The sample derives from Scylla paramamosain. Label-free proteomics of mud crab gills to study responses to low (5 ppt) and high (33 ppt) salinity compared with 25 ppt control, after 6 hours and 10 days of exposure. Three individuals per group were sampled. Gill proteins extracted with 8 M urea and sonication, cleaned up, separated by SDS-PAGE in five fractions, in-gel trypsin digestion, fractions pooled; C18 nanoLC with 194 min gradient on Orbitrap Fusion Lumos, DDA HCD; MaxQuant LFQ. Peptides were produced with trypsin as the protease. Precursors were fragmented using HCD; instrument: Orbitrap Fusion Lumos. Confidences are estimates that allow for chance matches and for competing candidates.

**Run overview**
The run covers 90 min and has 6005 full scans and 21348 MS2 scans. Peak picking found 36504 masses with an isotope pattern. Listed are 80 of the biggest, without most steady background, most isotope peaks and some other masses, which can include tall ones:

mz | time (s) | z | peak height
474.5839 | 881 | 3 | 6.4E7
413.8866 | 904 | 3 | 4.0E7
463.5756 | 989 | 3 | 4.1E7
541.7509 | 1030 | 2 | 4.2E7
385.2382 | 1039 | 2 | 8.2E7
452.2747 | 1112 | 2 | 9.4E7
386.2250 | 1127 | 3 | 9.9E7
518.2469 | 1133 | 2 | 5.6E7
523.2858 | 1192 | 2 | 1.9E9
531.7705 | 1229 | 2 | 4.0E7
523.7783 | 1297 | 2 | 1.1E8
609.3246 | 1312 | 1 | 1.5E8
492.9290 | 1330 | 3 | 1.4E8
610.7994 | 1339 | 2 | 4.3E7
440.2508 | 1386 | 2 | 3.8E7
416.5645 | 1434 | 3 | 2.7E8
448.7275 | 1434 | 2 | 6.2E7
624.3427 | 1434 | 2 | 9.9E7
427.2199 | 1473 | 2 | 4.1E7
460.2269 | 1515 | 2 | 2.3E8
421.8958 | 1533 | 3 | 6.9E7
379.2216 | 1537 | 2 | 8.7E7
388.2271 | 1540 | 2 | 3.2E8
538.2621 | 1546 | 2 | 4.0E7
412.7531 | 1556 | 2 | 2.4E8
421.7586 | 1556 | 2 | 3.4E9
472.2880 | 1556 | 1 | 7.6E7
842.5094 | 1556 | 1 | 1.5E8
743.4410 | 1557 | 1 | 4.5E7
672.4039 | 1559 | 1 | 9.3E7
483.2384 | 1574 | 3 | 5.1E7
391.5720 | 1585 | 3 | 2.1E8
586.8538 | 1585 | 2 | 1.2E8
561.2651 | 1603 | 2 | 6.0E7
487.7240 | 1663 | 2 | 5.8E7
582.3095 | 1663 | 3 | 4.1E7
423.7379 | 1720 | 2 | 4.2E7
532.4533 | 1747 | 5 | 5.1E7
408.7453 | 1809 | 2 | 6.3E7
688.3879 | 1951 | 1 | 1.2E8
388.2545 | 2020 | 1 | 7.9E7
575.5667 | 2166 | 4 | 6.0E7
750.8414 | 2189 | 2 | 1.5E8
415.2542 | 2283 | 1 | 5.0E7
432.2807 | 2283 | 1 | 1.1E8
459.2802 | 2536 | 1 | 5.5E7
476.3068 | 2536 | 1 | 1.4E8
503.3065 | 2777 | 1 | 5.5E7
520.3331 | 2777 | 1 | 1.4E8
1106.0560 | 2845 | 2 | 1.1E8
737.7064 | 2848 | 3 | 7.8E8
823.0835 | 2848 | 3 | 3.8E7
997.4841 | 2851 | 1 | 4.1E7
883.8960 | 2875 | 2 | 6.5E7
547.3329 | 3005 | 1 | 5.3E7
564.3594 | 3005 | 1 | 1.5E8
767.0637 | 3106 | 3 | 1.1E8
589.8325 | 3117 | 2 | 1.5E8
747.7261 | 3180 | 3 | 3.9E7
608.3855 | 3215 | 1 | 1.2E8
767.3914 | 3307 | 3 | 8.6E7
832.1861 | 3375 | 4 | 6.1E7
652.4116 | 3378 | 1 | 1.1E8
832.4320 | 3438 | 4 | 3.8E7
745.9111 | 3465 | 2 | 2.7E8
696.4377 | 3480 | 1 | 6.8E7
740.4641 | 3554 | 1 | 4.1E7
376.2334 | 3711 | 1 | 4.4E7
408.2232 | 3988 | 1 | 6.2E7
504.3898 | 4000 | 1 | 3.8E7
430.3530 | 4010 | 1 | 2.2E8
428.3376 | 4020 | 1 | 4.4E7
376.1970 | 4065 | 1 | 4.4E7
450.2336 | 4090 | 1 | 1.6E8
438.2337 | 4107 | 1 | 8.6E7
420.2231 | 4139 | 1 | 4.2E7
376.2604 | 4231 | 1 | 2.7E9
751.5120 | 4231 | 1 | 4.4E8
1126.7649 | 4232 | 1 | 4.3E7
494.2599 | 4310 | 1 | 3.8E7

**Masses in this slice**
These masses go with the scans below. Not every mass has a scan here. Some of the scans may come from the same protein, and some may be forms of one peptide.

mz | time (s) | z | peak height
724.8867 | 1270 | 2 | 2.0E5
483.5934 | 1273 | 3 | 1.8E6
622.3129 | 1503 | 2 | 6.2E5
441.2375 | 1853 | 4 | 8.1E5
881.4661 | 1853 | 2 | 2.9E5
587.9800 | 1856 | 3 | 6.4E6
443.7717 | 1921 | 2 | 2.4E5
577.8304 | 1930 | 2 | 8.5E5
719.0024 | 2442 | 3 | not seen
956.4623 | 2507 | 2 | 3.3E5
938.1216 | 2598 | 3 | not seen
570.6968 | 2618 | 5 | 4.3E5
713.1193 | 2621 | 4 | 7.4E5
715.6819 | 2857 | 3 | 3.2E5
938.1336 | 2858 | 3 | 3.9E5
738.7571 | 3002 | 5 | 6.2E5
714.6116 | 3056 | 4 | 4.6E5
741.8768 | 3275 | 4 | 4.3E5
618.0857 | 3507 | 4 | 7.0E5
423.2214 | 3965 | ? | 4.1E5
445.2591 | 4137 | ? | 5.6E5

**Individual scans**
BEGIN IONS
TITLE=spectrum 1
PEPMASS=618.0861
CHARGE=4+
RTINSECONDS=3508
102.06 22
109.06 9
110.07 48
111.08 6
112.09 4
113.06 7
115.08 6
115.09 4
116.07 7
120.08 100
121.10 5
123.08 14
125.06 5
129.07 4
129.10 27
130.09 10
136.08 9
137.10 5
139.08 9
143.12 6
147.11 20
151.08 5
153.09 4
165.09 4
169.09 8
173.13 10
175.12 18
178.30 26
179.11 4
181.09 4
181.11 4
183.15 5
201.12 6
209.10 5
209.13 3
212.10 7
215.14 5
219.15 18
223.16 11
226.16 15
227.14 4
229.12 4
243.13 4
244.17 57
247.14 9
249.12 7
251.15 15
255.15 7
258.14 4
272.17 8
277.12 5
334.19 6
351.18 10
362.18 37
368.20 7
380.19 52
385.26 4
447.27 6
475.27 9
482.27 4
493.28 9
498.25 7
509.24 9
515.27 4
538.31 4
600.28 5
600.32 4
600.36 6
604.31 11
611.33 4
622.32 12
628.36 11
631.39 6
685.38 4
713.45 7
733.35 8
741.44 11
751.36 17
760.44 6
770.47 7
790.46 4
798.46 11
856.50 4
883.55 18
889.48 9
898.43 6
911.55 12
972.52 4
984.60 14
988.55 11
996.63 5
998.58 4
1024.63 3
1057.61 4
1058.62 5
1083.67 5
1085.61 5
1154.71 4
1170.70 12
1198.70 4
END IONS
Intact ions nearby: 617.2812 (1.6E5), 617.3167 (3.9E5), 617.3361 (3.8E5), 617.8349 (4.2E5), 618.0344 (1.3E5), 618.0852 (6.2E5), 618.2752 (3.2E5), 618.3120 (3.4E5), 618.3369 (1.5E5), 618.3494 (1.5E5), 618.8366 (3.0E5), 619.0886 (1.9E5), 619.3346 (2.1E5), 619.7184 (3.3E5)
Rank 1: ELHIEEFESSLGLPNRFLIPK with an M+1 precursor (99%)
Source protein: a variant or close relative of Hemocyanin subunit 1 (A0A0U1ZVT9)
Fragment annotation:
  120.08 imm(F)
  244.17 y2
  380.19 b3
  110.07 imm(H)
  362.18 b3-H2O
  129.10 y1-H2O
  102.06 a1
  147.11 y1
  751.36 b6
  226.16 y2-H2O
  251.15 int LH
  984.60 y8
  622.32 b5
  223.16 int LH-CO
  628.36 int PNRFL
  604.31 b5-H2O
  741.44 int PNRFLI
  173.13 int SL-CO
  130.09 y1-NH3
  493.28 b4
  509.24 int HIEE
  475.27 b4-H2O
  247.14 b4^2
  733.35 b6-H2O
  368.20 int PNR
  212.10 int PN
  249.12 int EF-CO
  201.12 int SL
  898.43 b7
  277.12 int EF
  215.14 a2
  112.09 imm(R-NH3)
  515.27 int PNRF
  243.13 b2
  227.14 y2-NH3
  258.14 int SLG
  1154.71 y10

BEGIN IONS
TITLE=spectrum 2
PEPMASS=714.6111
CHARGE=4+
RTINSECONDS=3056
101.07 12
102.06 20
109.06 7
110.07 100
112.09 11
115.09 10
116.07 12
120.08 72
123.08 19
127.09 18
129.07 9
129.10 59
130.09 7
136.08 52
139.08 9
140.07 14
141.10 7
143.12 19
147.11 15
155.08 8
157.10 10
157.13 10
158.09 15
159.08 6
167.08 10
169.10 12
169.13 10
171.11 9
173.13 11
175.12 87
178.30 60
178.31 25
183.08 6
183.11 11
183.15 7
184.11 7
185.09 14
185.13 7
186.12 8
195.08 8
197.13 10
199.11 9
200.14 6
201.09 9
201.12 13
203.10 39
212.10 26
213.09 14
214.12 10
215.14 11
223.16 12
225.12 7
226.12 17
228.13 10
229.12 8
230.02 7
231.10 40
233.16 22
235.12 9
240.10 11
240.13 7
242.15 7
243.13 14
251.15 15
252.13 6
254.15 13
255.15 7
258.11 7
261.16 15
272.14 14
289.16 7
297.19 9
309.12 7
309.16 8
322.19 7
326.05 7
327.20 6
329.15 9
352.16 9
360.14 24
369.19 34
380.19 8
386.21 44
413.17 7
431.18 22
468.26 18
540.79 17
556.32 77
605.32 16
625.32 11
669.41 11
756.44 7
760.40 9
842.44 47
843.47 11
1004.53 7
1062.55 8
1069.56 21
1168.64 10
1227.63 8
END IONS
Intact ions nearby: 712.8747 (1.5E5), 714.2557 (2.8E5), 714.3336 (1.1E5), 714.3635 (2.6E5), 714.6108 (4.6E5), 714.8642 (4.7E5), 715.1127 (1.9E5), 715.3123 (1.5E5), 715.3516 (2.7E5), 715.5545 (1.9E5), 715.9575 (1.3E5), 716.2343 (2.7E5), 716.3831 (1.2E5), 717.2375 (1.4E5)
Rank 1: TEEAIQQGKELHIEEFESSLGLPNR with an M+1 precursor (90%)
Source protein: a variant or close relative of Hemocyanin subunit 1 (A0A0U1ZVT9)
Fragment annotation:
  110.07 imm(H)
  175.12 y1
  556.32 y5
  120.08 imm(F)
  386.21 y3
  231.10 b2
  203.10 a2
  369.19 y3-NH3
  360.14 b3
  431.18 b4
  102.06 imm(E)
  605.32 b11-H2O^2
  158.09 y1-NH3
  272.14 y2-NH3
  213.09 b2-H2O
  101.07 imm(Q)
  112.09 imm(R-NH3)
  669.41 y6
  843.47 y8
  380.19 int ELH
  1227.63 b11
  756.44 y7
  289.16 y2
  413.17 b4-H2O

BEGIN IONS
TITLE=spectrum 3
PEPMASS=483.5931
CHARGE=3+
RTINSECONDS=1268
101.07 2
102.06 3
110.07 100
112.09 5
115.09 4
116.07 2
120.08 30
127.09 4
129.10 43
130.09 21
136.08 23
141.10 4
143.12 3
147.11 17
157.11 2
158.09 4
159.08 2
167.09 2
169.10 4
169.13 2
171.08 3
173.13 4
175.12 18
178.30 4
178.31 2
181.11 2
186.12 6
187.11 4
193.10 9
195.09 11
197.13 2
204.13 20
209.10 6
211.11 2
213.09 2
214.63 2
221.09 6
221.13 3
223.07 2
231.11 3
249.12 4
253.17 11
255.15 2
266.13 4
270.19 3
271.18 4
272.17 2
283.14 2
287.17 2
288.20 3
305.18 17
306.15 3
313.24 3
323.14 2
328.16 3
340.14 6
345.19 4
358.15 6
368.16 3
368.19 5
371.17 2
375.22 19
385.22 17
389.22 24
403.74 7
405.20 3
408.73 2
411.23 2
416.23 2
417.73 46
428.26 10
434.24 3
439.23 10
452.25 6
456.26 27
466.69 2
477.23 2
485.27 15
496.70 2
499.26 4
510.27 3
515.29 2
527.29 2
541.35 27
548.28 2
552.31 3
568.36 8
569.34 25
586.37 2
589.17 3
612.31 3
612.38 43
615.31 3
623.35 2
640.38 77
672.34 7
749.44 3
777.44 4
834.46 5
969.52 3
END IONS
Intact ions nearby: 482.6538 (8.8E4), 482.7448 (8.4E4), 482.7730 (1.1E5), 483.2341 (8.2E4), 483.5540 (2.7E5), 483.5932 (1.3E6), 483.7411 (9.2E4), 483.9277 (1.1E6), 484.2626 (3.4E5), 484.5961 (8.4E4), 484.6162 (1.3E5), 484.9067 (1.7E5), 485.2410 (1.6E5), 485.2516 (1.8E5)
Rank 1: IRDAIAHGYFTGK (99%)
Source protein: a variant or close relative of Hemocyanin subunit 1 (A0A0U1ZVT9)
Fragment annotation:
  110.07 imm(H)
  640.38 b6
  417.73 b8^2
  129.10 y1-H2O
  612.38 a6
  120.08 imm(F)
  541.35 a5
  456.26 b4
  569.34 b5
  389.22 b7^2
  136.08 imm(Y)
  130.09 y1-NH3
  204.13 y2
  147.11 y1
  385.22 b3
  305.18 y3
  253.17 b2-NH3
  195.09 int HG
  439.23 b4-NH3
  428.26 a4
  193.10 int GY-CO
  672.34 y6
  452.25 y4
  358.15 int HGY
  186.12 y2-H2O
  221.09 int GY
  209.10 int AH
  368.19 b3-NH3
  112.09 imm(R-NH3)
  834.46 b8
  266.13 int AHG
  127.09 b2-NH3^2
  777.44 b7
  249.12 int FT
  187.11 y2-NH3
  499.26 b9^2
  270.19 b2
  405.20 y7^2
  749.44 a7
  552.31 b5-NH3
  615.31 y5
  231.11 int FT-H2O
  434.24 y4-H2O
  306.15 int FTG
  221.13 int FT-CO
  368.16 int GYF
  287.17 y3-H2O
  181.11 int AH-CO
  159.08 int TG
  167.09 int HG-CO
  623.35 b6-NH3
  408.73 b8-H2O^2

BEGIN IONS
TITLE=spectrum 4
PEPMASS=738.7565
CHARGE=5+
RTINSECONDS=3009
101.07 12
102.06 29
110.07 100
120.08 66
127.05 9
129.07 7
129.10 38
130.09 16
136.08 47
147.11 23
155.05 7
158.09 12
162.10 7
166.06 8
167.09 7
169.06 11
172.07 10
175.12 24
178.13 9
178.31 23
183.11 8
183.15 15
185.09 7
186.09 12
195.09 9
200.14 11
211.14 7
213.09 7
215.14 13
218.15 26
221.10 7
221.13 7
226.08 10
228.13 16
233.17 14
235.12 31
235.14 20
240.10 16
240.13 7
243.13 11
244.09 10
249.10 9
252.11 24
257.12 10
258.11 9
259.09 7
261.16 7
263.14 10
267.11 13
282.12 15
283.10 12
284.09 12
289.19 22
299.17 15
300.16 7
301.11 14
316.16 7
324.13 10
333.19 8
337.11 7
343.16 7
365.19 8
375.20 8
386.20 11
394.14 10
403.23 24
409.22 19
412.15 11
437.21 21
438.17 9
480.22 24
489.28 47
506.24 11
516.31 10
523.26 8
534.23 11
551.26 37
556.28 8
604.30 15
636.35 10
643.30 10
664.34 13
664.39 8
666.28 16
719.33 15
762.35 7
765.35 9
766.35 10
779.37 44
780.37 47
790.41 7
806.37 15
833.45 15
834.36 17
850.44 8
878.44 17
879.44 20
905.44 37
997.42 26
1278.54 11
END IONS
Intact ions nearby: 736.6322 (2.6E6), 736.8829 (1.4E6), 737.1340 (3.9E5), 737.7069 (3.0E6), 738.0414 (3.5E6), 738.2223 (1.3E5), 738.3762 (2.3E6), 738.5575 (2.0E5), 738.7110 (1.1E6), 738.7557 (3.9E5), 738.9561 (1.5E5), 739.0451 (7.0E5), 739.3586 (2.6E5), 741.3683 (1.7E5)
Rank 1: VYEEIRDPHLKELSQTFDPLSGHYDDDGVSAR with an M+1 precursor (90%)
Source protein: a variant or close relative of Hemocyanin subunit 1 (A0A0U1ZVT9)
Fragment annotation:
  110.07 imm(H)
  120.08 imm(F)
  136.08 imm(Y)
  489.28 y5
  905.44 b7
  102.06 imm(E)
  997.42 y9
  175.12 y1
  235.14 a2
  834.36 y8
  604.30 y6
  719.33 y7
  282.12 int SGH
  101.07 imm(Q)
  158.09 y1-NH3
  1278.54 y12
  263.14 b2
  333.19 y3
  316.16 y3-NH3
  790.41 b6

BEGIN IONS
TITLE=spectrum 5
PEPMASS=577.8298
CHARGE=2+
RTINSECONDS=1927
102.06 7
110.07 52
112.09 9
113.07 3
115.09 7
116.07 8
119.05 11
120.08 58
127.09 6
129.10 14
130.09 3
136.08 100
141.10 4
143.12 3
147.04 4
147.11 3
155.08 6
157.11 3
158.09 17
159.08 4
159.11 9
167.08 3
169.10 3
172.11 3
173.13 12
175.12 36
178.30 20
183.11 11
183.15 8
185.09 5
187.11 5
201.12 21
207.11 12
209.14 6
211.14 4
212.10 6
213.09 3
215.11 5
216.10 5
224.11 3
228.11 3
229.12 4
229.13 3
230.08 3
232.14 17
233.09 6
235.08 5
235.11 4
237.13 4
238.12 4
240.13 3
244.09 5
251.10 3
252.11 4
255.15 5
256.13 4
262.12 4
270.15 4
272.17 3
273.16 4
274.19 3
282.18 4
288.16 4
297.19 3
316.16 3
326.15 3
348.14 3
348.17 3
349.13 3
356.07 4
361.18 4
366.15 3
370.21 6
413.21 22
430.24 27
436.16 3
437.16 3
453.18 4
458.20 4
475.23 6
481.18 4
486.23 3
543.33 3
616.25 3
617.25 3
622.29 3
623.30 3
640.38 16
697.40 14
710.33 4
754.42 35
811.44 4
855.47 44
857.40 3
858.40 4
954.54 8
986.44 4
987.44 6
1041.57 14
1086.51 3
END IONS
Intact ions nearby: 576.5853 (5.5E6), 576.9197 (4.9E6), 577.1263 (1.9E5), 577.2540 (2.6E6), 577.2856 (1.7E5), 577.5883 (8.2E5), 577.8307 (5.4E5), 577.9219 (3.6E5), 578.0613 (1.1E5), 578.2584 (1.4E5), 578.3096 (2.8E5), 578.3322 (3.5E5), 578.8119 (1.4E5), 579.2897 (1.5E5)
Rank 1: ISVTGGPLPSAR (99%)
Source protein: Peroxinectin (O3P69_020046, A0AAW0TJH4)
Fragment annotation:
  855.47 y9
  175.12 y1
  754.42 y8
  430.24 y4
  413.21 y4-NH3
  201.12 b2
  158.09 y1-NH3
  640.38 y6
  697.40 y7
  1041.57 y11
  173.13 a2
  183.11 b2-H2O
  112.09 imm(R-NH3)
  954.54 y10
  212.10 int GGP
  216.10 int TGG
  270.15 int SVT-H2O
  288.16 int SVT
  256.13 int PSA
  238.12 int PSA-H2O
  282.18 b3-H2O
  543.33 y5
  316.16 y3-NH3
  157.11 y1-H2O
  229.13 y2-NH3

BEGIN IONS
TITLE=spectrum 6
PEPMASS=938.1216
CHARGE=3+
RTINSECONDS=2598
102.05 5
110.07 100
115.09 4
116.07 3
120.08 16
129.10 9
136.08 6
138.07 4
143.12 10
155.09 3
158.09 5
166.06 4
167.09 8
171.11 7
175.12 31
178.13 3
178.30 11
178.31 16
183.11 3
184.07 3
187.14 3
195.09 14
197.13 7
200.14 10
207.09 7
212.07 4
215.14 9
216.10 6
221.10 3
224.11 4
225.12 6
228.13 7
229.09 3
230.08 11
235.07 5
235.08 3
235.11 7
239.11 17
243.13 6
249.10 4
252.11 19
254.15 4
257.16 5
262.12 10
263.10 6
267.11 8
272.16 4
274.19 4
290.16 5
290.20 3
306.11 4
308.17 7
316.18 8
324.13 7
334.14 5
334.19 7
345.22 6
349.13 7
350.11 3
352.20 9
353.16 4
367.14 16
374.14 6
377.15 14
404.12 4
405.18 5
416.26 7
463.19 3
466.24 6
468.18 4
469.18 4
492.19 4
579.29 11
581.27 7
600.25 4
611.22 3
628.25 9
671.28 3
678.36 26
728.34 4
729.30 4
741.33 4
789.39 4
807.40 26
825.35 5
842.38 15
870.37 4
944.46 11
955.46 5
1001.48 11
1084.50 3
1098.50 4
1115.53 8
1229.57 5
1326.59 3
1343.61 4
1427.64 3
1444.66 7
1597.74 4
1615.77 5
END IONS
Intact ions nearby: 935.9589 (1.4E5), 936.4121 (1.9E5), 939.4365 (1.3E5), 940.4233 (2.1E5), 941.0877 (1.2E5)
Rank 1: LTHNDFNIEIGITNNN[Deamidated]GHEVMATVR with an M+2 precursor (65%) / LTHNDFNIEIGITN[Deamidated]NNGHEVMATVR with an M+2 precursor (15%) / LTHNDFNIEIGITNN[Deamidated]NGHEVMATVR with an M+2 precursor (10%)
Source protein: a variant or close relative of Hemocyanin subunit 1 (A0A0U1ZVT9)
Fragment annotation, assuming the first:
  110.07 imm(H)
  175.12 y1
  120.08 imm(F)
  367.14 int HND
  842.38 b7
  377.15 int NDF
  352.20 b3
  215.14 b2
  197.13 b2-H2O
  324.13 int GHE
  581.27 b5
  334.19 b3-H2O
  466.24 b4
  825.35 b7-NH3
  257.16 y2-NH3
  102.05 imm(E)
  158.09 y1-NH3
  955.46 b8
  254.15 int GIT-H2O
  728.34 b6
  353.16 int THN
  274.19 y2
  468.18 int THND
  272.16 int GIT
  187.14 a2
  1084.50 b9

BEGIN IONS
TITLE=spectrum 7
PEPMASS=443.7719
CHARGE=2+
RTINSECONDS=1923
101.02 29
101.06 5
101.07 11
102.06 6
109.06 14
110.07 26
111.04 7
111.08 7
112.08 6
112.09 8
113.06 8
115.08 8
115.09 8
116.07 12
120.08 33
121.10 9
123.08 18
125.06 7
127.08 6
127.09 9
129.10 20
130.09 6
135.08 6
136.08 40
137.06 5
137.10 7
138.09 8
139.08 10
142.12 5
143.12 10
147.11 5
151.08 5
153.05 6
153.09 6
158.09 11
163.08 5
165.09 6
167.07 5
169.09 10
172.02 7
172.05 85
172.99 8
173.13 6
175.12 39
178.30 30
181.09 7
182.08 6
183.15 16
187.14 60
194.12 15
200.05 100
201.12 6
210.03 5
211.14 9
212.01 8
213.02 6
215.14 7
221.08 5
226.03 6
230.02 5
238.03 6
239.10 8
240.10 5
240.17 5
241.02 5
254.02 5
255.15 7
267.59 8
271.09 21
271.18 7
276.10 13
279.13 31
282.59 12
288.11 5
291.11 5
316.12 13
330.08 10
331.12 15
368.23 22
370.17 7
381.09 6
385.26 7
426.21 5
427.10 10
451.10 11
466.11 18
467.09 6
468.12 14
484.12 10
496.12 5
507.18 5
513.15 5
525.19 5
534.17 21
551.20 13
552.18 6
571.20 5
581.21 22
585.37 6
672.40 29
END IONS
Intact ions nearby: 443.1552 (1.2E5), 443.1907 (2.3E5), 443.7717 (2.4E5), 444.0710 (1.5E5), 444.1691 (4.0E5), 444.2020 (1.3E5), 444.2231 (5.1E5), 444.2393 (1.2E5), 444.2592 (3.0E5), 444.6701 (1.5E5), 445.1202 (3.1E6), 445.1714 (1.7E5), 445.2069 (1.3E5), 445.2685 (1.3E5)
Rank 1: TLSSLPIR (90%)
Source protein: PPIase cyclophilin-type domain-containing protein (O3P69_008685, A0AAW0SMK6)
Fragment annotation:
  187.14 a2
  175.12 y1
  672.40 y6
  368.23 y3-NH3
  158.09 y1-NH3
  112.09 imm(R-NH3)
  385.26 y3
  271.18 y2-NH3
  215.14 b2
  585.37 y5

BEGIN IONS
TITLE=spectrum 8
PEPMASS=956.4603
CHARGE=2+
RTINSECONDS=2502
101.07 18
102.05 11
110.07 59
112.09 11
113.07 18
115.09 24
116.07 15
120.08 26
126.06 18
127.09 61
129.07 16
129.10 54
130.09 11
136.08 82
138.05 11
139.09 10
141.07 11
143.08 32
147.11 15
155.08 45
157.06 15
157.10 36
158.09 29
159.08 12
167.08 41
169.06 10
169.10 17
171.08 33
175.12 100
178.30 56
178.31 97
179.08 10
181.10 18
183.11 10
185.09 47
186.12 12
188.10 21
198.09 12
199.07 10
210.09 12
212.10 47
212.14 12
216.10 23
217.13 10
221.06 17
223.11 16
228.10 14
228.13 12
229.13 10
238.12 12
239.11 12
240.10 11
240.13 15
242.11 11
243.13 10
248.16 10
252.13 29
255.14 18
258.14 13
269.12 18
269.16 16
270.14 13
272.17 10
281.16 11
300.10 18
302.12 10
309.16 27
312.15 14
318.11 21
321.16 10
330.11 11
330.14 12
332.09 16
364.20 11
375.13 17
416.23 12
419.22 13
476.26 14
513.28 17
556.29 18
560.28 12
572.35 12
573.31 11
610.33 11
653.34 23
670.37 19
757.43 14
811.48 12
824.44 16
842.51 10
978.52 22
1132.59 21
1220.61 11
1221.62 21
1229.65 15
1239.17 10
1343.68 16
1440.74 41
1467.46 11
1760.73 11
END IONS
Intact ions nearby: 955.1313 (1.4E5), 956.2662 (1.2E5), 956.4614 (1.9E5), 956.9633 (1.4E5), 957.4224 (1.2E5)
Rank 1: GP[Oxidation]M[Oxidation]GPPGGPPGGPPGPPPFGR (70%) / something else (30%)
Source protein: K Homology domain-containing protein (O3P69_000848, A0AAW0USV5), if the peptide is right
Fragment annotation:
  175.12 y1
  212.10 int PGG
  1440.74 y16
  171.08 b2
  143.08 a2
  158.09 y1-NH3
  252.13 int GPP
  309.16 int GPPG
  120.08 imm(F)
  653.34 y6-NH3
  978.52 y10
  1132.59 y12
  318.11 b3
  670.37 y6
  300.10 b3-H2O
  556.29 y5-NH3
  375.13 b4
  1343.68 y15
  824.44 y8
  1229.65 y13
  476.26 y4
  112.09 imm(R-NH3)
  573.31 y5
  302.12 int M[Oxidation]GP

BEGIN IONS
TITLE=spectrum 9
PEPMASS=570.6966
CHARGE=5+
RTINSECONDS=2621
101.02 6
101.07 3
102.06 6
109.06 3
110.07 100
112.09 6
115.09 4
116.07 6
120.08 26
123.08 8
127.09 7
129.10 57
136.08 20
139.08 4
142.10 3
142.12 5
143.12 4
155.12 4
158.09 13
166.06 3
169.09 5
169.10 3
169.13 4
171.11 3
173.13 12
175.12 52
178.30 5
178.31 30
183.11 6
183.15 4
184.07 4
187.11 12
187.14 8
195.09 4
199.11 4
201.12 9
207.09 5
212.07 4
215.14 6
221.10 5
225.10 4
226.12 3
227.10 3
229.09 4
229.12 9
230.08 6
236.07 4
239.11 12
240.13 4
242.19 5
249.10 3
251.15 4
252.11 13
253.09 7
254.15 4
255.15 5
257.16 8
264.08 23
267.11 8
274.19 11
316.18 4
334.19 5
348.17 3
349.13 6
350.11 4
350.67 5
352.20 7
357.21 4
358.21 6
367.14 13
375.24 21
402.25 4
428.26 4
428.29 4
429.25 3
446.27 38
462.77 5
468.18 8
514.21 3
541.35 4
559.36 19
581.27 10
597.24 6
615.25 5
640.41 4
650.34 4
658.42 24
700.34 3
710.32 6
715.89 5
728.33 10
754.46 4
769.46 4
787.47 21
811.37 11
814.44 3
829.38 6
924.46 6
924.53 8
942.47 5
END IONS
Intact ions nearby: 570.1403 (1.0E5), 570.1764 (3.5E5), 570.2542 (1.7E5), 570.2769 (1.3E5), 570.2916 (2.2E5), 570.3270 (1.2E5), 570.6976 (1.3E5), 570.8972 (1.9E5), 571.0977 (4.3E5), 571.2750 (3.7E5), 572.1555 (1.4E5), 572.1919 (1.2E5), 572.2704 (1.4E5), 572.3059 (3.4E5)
Rank 1: LTHNDFTVKIN[Deamidated]IANNNDHEVLATVR (35%) / LTHNDFTVKINIAN[Deamidated]NNDHEVLATVR (20%) / LTHNDFTVKINIANNN[Deamidated]DHEVLATVR (20%) / LTHNDFTVKINIANN[Deamidated]NDHEVLATVR (15%)
Source protein: a variant or close relative of Hemocyanin subunit 1 (A0A0U1ZVT9)
Fragment annotation, assuming the first:
  110.07 imm(H)
  175.12 y1
  446.27 y4
  120.08 imm(F)
  658.42 y6
  787.47 y7
  375.24 y3
  559.36 y5
  158.09 y1-NH3
  252.11 int HN
  367.14 int HND
  239.11 int TH
  173.13 int TV-CO
  811.37 b7-H2O
  274.19 y2
  581.27 b5
  728.33 b6
  201.12 int TV
  229.12 int IN[Deamidated]
  267.11 int HE
  257.16 y2-NH3
  187.14 a2
  924.53 y8
  468.18 int THND
  253.09 int DH
  352.20 b3
  215.14 b2
  829.38 b7
  102.06 imm(E)
  112.09 imm(R-NH3)
  710.32 b6-H2O
  358.21 y3-NH3
  183.11 int TV-H2O
  230.08 int ND
  334.19 b3-H2O
  221.10 int TH-H2O
  242.19 int KI
  462.77 y8^2
  769.46 y7-H2O
  225.10 int DH-CO
  541.35 y5-H2O
  428.26 y4-H2O
  229.09 int NN
  357.21 int KIN[Deamidated]
  640.41 y6-H2O
  700.34 a6
  429.25 y4-NH3
  514.21 int HNDF
  249.10 int HE-H2O

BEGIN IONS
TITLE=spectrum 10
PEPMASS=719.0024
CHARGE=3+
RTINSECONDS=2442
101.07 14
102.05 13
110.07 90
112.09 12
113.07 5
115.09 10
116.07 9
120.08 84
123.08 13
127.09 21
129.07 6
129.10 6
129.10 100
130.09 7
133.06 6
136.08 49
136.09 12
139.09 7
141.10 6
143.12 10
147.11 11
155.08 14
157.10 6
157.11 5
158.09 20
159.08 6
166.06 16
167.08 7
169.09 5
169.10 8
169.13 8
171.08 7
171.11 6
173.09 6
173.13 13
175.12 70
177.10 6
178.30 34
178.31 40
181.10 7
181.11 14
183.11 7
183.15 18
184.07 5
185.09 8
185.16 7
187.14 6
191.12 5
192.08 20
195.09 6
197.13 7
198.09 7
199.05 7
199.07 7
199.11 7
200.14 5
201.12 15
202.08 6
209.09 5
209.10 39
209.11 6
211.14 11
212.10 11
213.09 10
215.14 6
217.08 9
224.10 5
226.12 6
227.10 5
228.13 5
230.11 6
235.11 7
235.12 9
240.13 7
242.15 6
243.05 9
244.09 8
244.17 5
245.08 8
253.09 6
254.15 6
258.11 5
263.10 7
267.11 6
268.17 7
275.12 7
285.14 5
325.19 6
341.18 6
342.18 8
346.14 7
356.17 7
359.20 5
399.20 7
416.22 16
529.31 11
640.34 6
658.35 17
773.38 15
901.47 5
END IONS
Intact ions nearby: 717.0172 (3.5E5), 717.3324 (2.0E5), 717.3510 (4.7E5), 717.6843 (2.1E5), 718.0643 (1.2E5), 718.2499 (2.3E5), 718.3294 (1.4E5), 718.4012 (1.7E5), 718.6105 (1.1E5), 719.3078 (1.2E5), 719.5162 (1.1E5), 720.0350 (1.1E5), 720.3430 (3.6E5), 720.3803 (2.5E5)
Rank 1: AHFDQSGFDTFKDELGPSR with an M+1 precursor (99%)
Source protein: Uncharacterized protein (O3P69_015352, A0AAW0T525)
Fragment annotation:
  110.07 imm(H)
  120.08 imm(F)
  175.12 y1
  209.10 b2
  158.09 y1-NH3
  658.35 y6
  416.22 y4
  773.38 y7
  101.07 imm(Q)
  181.11 a2
  102.05 imm(E)
  112.09 imm(R-NH3)
  529.31 y5
  342.18 y3-NH3
  399.20 y4-NH3
  356.17 b3
  268.17 int LGP
  640.34 y6-H2O
  157.11 y1-H2O
  901.47 y8
  359.20 y3

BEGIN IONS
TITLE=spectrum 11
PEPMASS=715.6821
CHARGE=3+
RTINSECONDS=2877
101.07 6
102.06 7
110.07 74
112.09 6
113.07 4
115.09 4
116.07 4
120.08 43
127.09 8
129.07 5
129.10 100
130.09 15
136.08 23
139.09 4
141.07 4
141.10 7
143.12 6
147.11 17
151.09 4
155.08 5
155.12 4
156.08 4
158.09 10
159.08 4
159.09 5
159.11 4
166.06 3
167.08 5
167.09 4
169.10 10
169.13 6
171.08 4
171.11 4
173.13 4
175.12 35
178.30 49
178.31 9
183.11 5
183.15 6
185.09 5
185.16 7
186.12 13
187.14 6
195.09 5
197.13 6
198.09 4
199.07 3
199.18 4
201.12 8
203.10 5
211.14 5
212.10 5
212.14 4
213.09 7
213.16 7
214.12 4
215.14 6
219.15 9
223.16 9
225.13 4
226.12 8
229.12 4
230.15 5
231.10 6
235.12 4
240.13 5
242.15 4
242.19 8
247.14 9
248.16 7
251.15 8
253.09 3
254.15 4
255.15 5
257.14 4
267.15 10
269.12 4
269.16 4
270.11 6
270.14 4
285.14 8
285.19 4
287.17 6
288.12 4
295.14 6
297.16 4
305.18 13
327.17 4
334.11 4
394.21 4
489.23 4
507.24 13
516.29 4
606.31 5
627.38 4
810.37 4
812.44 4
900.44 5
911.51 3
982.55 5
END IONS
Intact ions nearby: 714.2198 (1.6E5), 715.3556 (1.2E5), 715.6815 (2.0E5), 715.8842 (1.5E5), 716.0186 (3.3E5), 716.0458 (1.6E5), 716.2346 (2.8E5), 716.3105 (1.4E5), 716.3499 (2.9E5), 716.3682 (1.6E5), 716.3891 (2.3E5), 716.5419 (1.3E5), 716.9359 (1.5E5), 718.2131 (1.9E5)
Rank 1: GKTEGM[Oxidation]EFHIVFFVSDGTK (90%)
Source protein: a variant or close relative of Hemocyanin subunit 1 (A0A0U1ZVT9)
Fragment annotation:
  129.10 y1-H2O
  110.07 imm(H)
  120.08 imm(F)
  147.11 y1
  130.09 y1-NH3
  305.18 y3
  507.24 y5
  186.12 b2
  169.10 b2-NH3
  102.06 imm(E)
  248.16 y2
  295.14 y6-NH3^2
  287.17 b3
  270.11 int TEG-H2O
  230.15 y2-H2O
  900.44 y8
  606.31 y6
  394.21 int VFF
  269.16 b3-H2O
  288.12 int TEG
  116.07 y2-NH3^2
  334.11 int EGM[Oxidation]
  270.14 b3-NH3
  489.23 y5-H2O

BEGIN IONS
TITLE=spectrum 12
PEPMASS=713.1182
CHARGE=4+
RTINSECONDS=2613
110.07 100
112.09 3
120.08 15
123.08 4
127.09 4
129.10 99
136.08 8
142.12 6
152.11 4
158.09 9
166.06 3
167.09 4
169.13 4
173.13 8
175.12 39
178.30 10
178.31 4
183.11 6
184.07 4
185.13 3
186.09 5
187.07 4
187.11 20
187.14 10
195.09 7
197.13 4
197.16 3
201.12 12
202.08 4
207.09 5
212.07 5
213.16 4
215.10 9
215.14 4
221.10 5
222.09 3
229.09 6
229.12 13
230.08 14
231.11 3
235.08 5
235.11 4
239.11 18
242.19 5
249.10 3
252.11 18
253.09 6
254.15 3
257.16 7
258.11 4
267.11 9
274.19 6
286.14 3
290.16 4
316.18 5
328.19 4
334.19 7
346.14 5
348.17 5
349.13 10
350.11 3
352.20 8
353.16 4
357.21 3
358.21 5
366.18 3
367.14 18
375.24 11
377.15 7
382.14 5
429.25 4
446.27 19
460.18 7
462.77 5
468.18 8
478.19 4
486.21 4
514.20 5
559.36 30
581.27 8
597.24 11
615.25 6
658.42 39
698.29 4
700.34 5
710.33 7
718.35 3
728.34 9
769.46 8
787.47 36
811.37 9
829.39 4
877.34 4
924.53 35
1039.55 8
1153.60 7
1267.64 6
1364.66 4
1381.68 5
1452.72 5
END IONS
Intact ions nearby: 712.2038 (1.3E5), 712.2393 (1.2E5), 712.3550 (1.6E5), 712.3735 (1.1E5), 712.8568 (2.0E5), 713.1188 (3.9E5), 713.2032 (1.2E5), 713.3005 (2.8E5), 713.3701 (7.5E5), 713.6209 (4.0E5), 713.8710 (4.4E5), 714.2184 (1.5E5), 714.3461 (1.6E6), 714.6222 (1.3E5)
Rank 1: LTHNDFTVKIN[Deamidated]IANNNDHEVLATVR (85%) / something else (15%)
Source protein: a variant or close relative of Hemocyanin subunit 1 (A0A0U1ZVT9)
Fragment annotation:
  110.07 imm(H)
  175.12 y1
  658.42 y6
  787.47 y7
  924.53 y8
  559.36 y5
  446.27 y4
  239.11 int TH
  367.14 int HND
  252.11 int HN
  120.08 imm(F)
  230.08 int ND
  229.12 int IN[Deamidated]
  201.12 int TV
  375.24 y3
  187.14 a2
  158.09 y1-NH3
  267.11 int HE
  728.34 b6
  811.37 b7-H2O
  173.13 int TV-CO
  352.20 b3
  1039.55 y9
  468.18 int THND
  581.27 b5
  769.46 y7-H2O
  710.33 b6-H2O
  1153.60 y10
  257.16 y2-NH3
  377.15 int NDF
  334.19 b3-H2O
  229.09 int NN
  183.11 int TV-H2O
  274.19 y2
  1267.64 y11
  253.09 int DH
  700.34 a6
  186.09 int AN
  221.10 int TH-H2O
  462.77 y8^2
  1381.68 y12
  382.14 int DHE
  348.17 int HEV-H2O
  242.19 int KI
  1452.72 y13
  514.20 int HNDF
  358.21 y3-NH3
  215.14 b2
  829.39 b7
  353.16 int THN
  1364.66 y12-NH3
  478.19 int NDFT
  202.08 int ND-CO
  429.25 y4-NH3
  197.13 b2-H2O
  213.16 int VL
  185.13 int IA
  718.35 y13-NH3^2
  249.10 int HE-H2O
  112.09 imm(R-NH3)
  357.21 int KIN[Deamidated]
  366.18 int HEV

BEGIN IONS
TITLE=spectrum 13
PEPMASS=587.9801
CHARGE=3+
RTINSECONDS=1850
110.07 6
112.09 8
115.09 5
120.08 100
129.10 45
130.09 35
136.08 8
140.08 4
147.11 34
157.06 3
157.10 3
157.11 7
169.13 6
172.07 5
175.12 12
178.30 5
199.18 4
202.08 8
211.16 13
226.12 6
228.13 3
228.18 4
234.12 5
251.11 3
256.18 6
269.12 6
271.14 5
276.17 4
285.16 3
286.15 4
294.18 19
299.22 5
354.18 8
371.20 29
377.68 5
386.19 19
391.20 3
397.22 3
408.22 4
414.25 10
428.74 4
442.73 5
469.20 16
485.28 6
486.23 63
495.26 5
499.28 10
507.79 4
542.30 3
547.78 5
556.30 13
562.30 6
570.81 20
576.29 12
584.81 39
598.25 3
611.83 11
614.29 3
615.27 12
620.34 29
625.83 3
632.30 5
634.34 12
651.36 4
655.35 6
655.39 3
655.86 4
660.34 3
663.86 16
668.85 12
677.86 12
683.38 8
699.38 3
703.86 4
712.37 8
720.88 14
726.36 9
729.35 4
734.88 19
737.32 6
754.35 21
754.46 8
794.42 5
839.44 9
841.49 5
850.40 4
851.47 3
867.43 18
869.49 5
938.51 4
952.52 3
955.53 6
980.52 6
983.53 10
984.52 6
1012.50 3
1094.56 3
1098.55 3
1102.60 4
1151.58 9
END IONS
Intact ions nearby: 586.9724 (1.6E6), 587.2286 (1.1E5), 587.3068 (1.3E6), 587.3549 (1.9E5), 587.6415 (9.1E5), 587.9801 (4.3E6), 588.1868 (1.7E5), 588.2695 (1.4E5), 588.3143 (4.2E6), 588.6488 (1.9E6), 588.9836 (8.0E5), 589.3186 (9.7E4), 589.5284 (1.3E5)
Rank 1: RVDDERIINGVSNFK (99%)
Source protein: a variant or close relative of Hemocyanin subunit 1 (A0A0U1ZVT9)
Fragment annotation:
  120.08 b2-NH3^2
  486.23 b4
  129.10 y1-H2O
  584.81 b10^2
  130.09 y1-NH3
  147.11 y1
  371.20 b3
  754.35 b6-NH3
  734.88 b13^2
  386.19 b6^2
  294.18 y2
  867.43 b7-NH3
  469.20 b4-NH3
  556.30 b9^2
  576.29 b10-NH3^2
  668.85 b12-H2O^2
  615.27 b5
  677.86 b12^2
  634.34 b11^2
  499.28 b8^2
  726.36 b13-NH3^2
  1151.58 b10-NH3
  202.08 int SN
  354.18 b3-NH3
  112.09 imm(R-NH3)
  980.52 b8-NH3
  256.18 b2
  377.68 b6-NH3^2
  442.73 b7^2
  547.78 b9-NH3^2
  271.14 int NGV
  172.07 int NG
  495.26 y4
  794.42 y14-H2O^2
  286.15 int ER
  228.18 a2
  408.22 y3
  276.17 y2-H2O
  285.16 int ING
  157.10 int GV
  228.13 int IN
  1094.56 b9-NH3
  625.83 b11-NH3^2
  391.20 y3-NH3
  598.25 b5-NH3

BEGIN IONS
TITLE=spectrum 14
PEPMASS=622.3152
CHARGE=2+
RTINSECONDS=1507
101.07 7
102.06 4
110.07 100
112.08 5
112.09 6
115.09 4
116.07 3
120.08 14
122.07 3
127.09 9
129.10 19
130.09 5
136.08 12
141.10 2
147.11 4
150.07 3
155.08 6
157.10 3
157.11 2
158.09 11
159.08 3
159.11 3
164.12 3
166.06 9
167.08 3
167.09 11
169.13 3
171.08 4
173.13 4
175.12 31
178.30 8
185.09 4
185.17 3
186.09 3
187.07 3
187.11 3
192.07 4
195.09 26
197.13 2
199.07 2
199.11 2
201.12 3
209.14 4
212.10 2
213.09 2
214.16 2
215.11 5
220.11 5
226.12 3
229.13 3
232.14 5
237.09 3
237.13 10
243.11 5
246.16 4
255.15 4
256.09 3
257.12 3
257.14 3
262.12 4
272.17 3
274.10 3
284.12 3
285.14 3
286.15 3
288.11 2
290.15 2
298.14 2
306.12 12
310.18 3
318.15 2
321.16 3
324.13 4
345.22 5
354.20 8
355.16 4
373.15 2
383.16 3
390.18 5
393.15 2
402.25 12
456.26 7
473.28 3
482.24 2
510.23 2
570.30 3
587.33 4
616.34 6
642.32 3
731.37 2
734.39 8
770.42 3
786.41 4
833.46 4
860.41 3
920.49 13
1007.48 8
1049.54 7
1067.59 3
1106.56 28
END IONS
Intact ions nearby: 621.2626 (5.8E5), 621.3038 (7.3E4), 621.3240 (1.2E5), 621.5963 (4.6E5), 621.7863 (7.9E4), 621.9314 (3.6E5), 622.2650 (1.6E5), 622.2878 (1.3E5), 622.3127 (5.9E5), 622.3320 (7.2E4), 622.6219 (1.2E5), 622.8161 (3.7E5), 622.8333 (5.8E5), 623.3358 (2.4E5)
Rank 1: HGESVFNQLGR (99%)
Source protein: 6-phosphofructo-2-kinase domain-containing protein (O3P69_005362, A0AAW0UBQ6)
Fragment annotation:
  110.07 imm(H)
  175.12 y1
  1106.56 y10
  195.09 b2
  120.08 imm(F)
  920.49 y8
  306.12 b3-H2O
  167.09 a2
  158.09 y1-NH3
  734.39 y6
  1049.54 y9
  456.26 y4-NH3
  101.07 imm(Q)
  112.09 imm(R-NH3)
  390.18 int FNQ
  243.11 int NQ
  345.22 y3
  232.14 y2
  215.11 y2-NH3
  324.13 b3
  262.12 int FN
  102.06 imm(E)
  833.46 y7
  587.33 y5
  570.30 y5-NH3
  187.11 int SV
  256.09 int GES-H2O
  274.10 int GES
  187.07 int GE
  473.28 y4
  159.08 int GE-CO
  159.11 int SV-CO
  482.24 a5
  157.11 y1-H2O
  393.15 b4-H2O
  510.23 b5
Further peaks fit a co-eluting peptide: VHFEDVDGVAR [z=2] - b2 237.13, y2 246.16, y4 402.25, y6 616.34, y7 731.37, y8 860.41, y9 1007.48

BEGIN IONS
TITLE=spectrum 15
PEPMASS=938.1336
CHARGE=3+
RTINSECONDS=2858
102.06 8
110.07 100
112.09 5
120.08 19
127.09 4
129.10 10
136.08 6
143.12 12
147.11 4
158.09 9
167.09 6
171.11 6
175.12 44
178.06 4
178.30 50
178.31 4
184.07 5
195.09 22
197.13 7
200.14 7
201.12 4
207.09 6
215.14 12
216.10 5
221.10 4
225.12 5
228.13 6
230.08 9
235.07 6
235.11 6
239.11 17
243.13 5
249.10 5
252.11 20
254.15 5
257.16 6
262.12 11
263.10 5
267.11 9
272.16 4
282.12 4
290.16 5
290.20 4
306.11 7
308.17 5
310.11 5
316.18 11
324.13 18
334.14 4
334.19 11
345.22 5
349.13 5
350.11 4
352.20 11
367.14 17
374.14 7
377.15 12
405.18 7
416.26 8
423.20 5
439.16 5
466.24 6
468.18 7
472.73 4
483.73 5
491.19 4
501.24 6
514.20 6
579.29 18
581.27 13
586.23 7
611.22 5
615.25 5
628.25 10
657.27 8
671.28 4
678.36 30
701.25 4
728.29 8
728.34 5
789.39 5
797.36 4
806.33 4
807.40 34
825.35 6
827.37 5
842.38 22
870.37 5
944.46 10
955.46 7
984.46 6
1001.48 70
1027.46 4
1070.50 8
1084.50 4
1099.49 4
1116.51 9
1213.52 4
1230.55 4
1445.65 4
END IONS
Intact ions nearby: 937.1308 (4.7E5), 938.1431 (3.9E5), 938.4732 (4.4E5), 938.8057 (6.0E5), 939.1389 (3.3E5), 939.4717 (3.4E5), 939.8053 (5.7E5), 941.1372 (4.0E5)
Rank 1: LTHNDFNIEIGITNNNGHEVMATVR with an M+3 precursor (75%) / LTHNDFNIEIGITNNN[Deamidated]GHEVMATVR with an M+2 precursor (10%) / something else (15%)
Deamidation and a 13C precursor both add about 1 Da.
Source protein: a variant or close relative of Hemocyanin subunit 1 (A0A0U1ZVT9)
Fragment annotation, assuming the first:
  110.07 imm(H)
  175.12 y1
  842.38 b7
  120.08 imm(F)
  324.13 int GHE
  367.14 int HND
  581.27 b5
  215.14 b2
  377.15 int NDF
  334.19 b3-H2O
  352.20 b3
  158.09 y1-NH3
  102.06 imm(E)
  197.13 b2-H2O
  955.46 b8
  468.18 int THND
  466.24 b4
  514.20 int HNDF
  257.16 y2-NH3
  825.35 b7-NH3
  254.15 int GIT-H2O
  728.34 b6
  112.09 imm(R-NH3)
  423.20 int GHEV
  272.16 int GIT
  491.19 int NDFN
  1084.50 b9

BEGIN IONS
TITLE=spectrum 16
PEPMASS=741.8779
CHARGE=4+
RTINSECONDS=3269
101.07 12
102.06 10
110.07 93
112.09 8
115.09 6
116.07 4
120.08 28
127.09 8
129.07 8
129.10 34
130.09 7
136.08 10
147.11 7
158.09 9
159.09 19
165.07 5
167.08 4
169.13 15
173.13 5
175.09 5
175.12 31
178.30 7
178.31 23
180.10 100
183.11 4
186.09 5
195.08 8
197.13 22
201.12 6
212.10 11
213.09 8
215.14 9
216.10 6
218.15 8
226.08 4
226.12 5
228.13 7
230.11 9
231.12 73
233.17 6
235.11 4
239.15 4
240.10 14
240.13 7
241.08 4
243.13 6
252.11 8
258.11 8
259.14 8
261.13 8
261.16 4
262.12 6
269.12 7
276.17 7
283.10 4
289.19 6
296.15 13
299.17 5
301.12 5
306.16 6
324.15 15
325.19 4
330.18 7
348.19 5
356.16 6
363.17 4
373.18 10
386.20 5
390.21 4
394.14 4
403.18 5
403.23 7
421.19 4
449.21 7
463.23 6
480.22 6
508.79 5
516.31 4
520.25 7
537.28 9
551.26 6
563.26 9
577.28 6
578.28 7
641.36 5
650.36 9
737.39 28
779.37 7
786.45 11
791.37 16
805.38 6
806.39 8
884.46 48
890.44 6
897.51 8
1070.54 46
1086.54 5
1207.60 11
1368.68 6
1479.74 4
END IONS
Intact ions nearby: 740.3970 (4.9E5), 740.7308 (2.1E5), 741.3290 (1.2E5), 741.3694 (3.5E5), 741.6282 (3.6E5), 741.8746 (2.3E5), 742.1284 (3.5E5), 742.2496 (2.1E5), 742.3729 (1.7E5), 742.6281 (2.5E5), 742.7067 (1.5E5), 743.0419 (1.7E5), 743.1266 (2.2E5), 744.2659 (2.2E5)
Rank 1: LM[Oxidation]QELNDERLLEQKHWFSLFNTR with an M+1 precursor (85%) / something else (15%)
Source protein: a variant or close relative of Hemocyanin subunit 1 (A0A0U1ZVT9)
Fragment annotation:
  110.07 imm(H)
  884.46 y7
  1070.54 y8
  175.12 y1
  737.39 y6
  120.08 imm(F)
  197.13 b2-CH4SO
  159.09 imm(W)
  101.07 imm(Q)
  1207.60 y9
  373.18 y3-NH3
  102.06 imm(E)
  158.09 y1-NH3
  650.36 y5
  537.28 y4
  261.13 b2
  259.14 y2-NH3
  112.09 imm(R-NH3)
  806.39 b13-NH3^2
  276.17 y2
  330.18 int FSL-H2O
  520.25 y4-NH3
  348.19 int FSL
  403.18 int WFS-H2O
  386.20 int EQK
  390.21 y3
  363.17 int FNT
  325.19 b3-CH4SO
  421.19 int WFS

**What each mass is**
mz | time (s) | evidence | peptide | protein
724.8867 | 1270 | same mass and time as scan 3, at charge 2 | IRDAIAHGYFTGK | a variant or close relative of Hemocyanin subunit 1 (A0A0U1ZVT9)
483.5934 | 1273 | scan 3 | IRDAIAHGYFTGK | a variant or close relative of Hemocyanin subunit 1 (A0A0U1ZVT9)
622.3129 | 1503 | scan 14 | HGESVFNQLGR | 6-phosphofructo-2-kinase domain-containing protein (A0AAW0UBQ6)
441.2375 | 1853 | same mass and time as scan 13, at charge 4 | RVDDERIINGVSNFK | a variant or close relative of Hemocyanin subunit 1 (A0A0U1ZVT9)
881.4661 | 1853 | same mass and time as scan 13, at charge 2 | RVDDERIINGVSNFK | a variant or close relative of Hemocyanin subunit 1 (A0A0U1ZVT9)
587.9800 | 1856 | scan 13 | RVDDERIINGVSNFK | a variant or close relative of Hemocyanin subunit 1 (A0A0U1ZVT9)
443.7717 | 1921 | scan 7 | TLSSLPIR | PPIase cyclophilin-type domain-containing protein (A0AAW0SMK6)
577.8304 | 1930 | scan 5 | ISVTGGPLPSAR | Peroxinectin (A0AAW0TJH4)
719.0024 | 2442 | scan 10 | AHFDQSGFDTFKDELGPSR with an M+1 precursor | Uncharacterized protein (A0AAW0T525)
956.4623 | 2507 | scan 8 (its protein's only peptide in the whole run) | GP[Oxidation]M[Oxidation]GPPGGPPGGPPGPPPFGR (uncertain) | K Homology domain-containing protein (A0AAW0USV5), if the peptide is right (rests on one peptide)
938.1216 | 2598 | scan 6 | LTHNDFNIEIGITNNN[Deamidated]GHEVMATVR with an M+2 precursor (uncertain) | a variant or close relative of Hemocyanin subunit 1 (A0A0U1ZVT9)
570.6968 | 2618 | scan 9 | LTHNDFTVKIN[Deamidated]IANNNDHEVLATVR (uncertain) | a variant or close relative of Hemocyanin subunit 1 (A0A0U1ZVT9)
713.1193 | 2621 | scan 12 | LTHNDFTVKIN[Deamidated]IANNNDHEVLATVR | a variant or close relative of Hemocyanin subunit 1 (A0A0U1ZVT9)
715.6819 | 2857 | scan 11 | GKTEGM[Oxidation]EFHIVFFVSDGTK | a variant or close relative of Hemocyanin subunit 1 (A0A0U1ZVT9)
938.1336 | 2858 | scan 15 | LTHNDFNIEIGITNNNGHEVMATVR with an M+3 precursor (uncertain) | a variant or close relative of Hemocyanin subunit 1 (A0A0U1ZVT9)
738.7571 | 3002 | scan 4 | VYEEIRDPHLKELSQTFDPLSGHYDDDGVSAR with an M+1 precursor | a variant or close relative of Hemocyanin subunit 1 (A0A0U1ZVT9)
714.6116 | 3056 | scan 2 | TEEAIQQGKELHIEEFESSLGLPNR with an M+1 precursor | a variant or close relative of Hemocyanin subunit 1 (A0A0U1ZVT9)
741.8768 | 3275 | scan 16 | LM[Oxidation]QELNDERLLEQKHWFSLFNTR with an M+1 precursor | a variant or close relative of Hemocyanin subunit 1 (A0A0U1ZVT9)
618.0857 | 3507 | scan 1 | ELHIEEFESSLGLPNRFLIPK with an M+1 precursor | a variant or close relative of Hemocyanin subunit 1 (A0A0U1ZVT9)
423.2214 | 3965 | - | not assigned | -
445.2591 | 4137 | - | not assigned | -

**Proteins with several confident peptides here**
- Scans 1, 2, 3, 4, 6, 9, 11, 12, 13, 15 and 16: 9 peptides of Hemocyanin subunit 1 (A0A0U1ZVT9) or of its close relatives.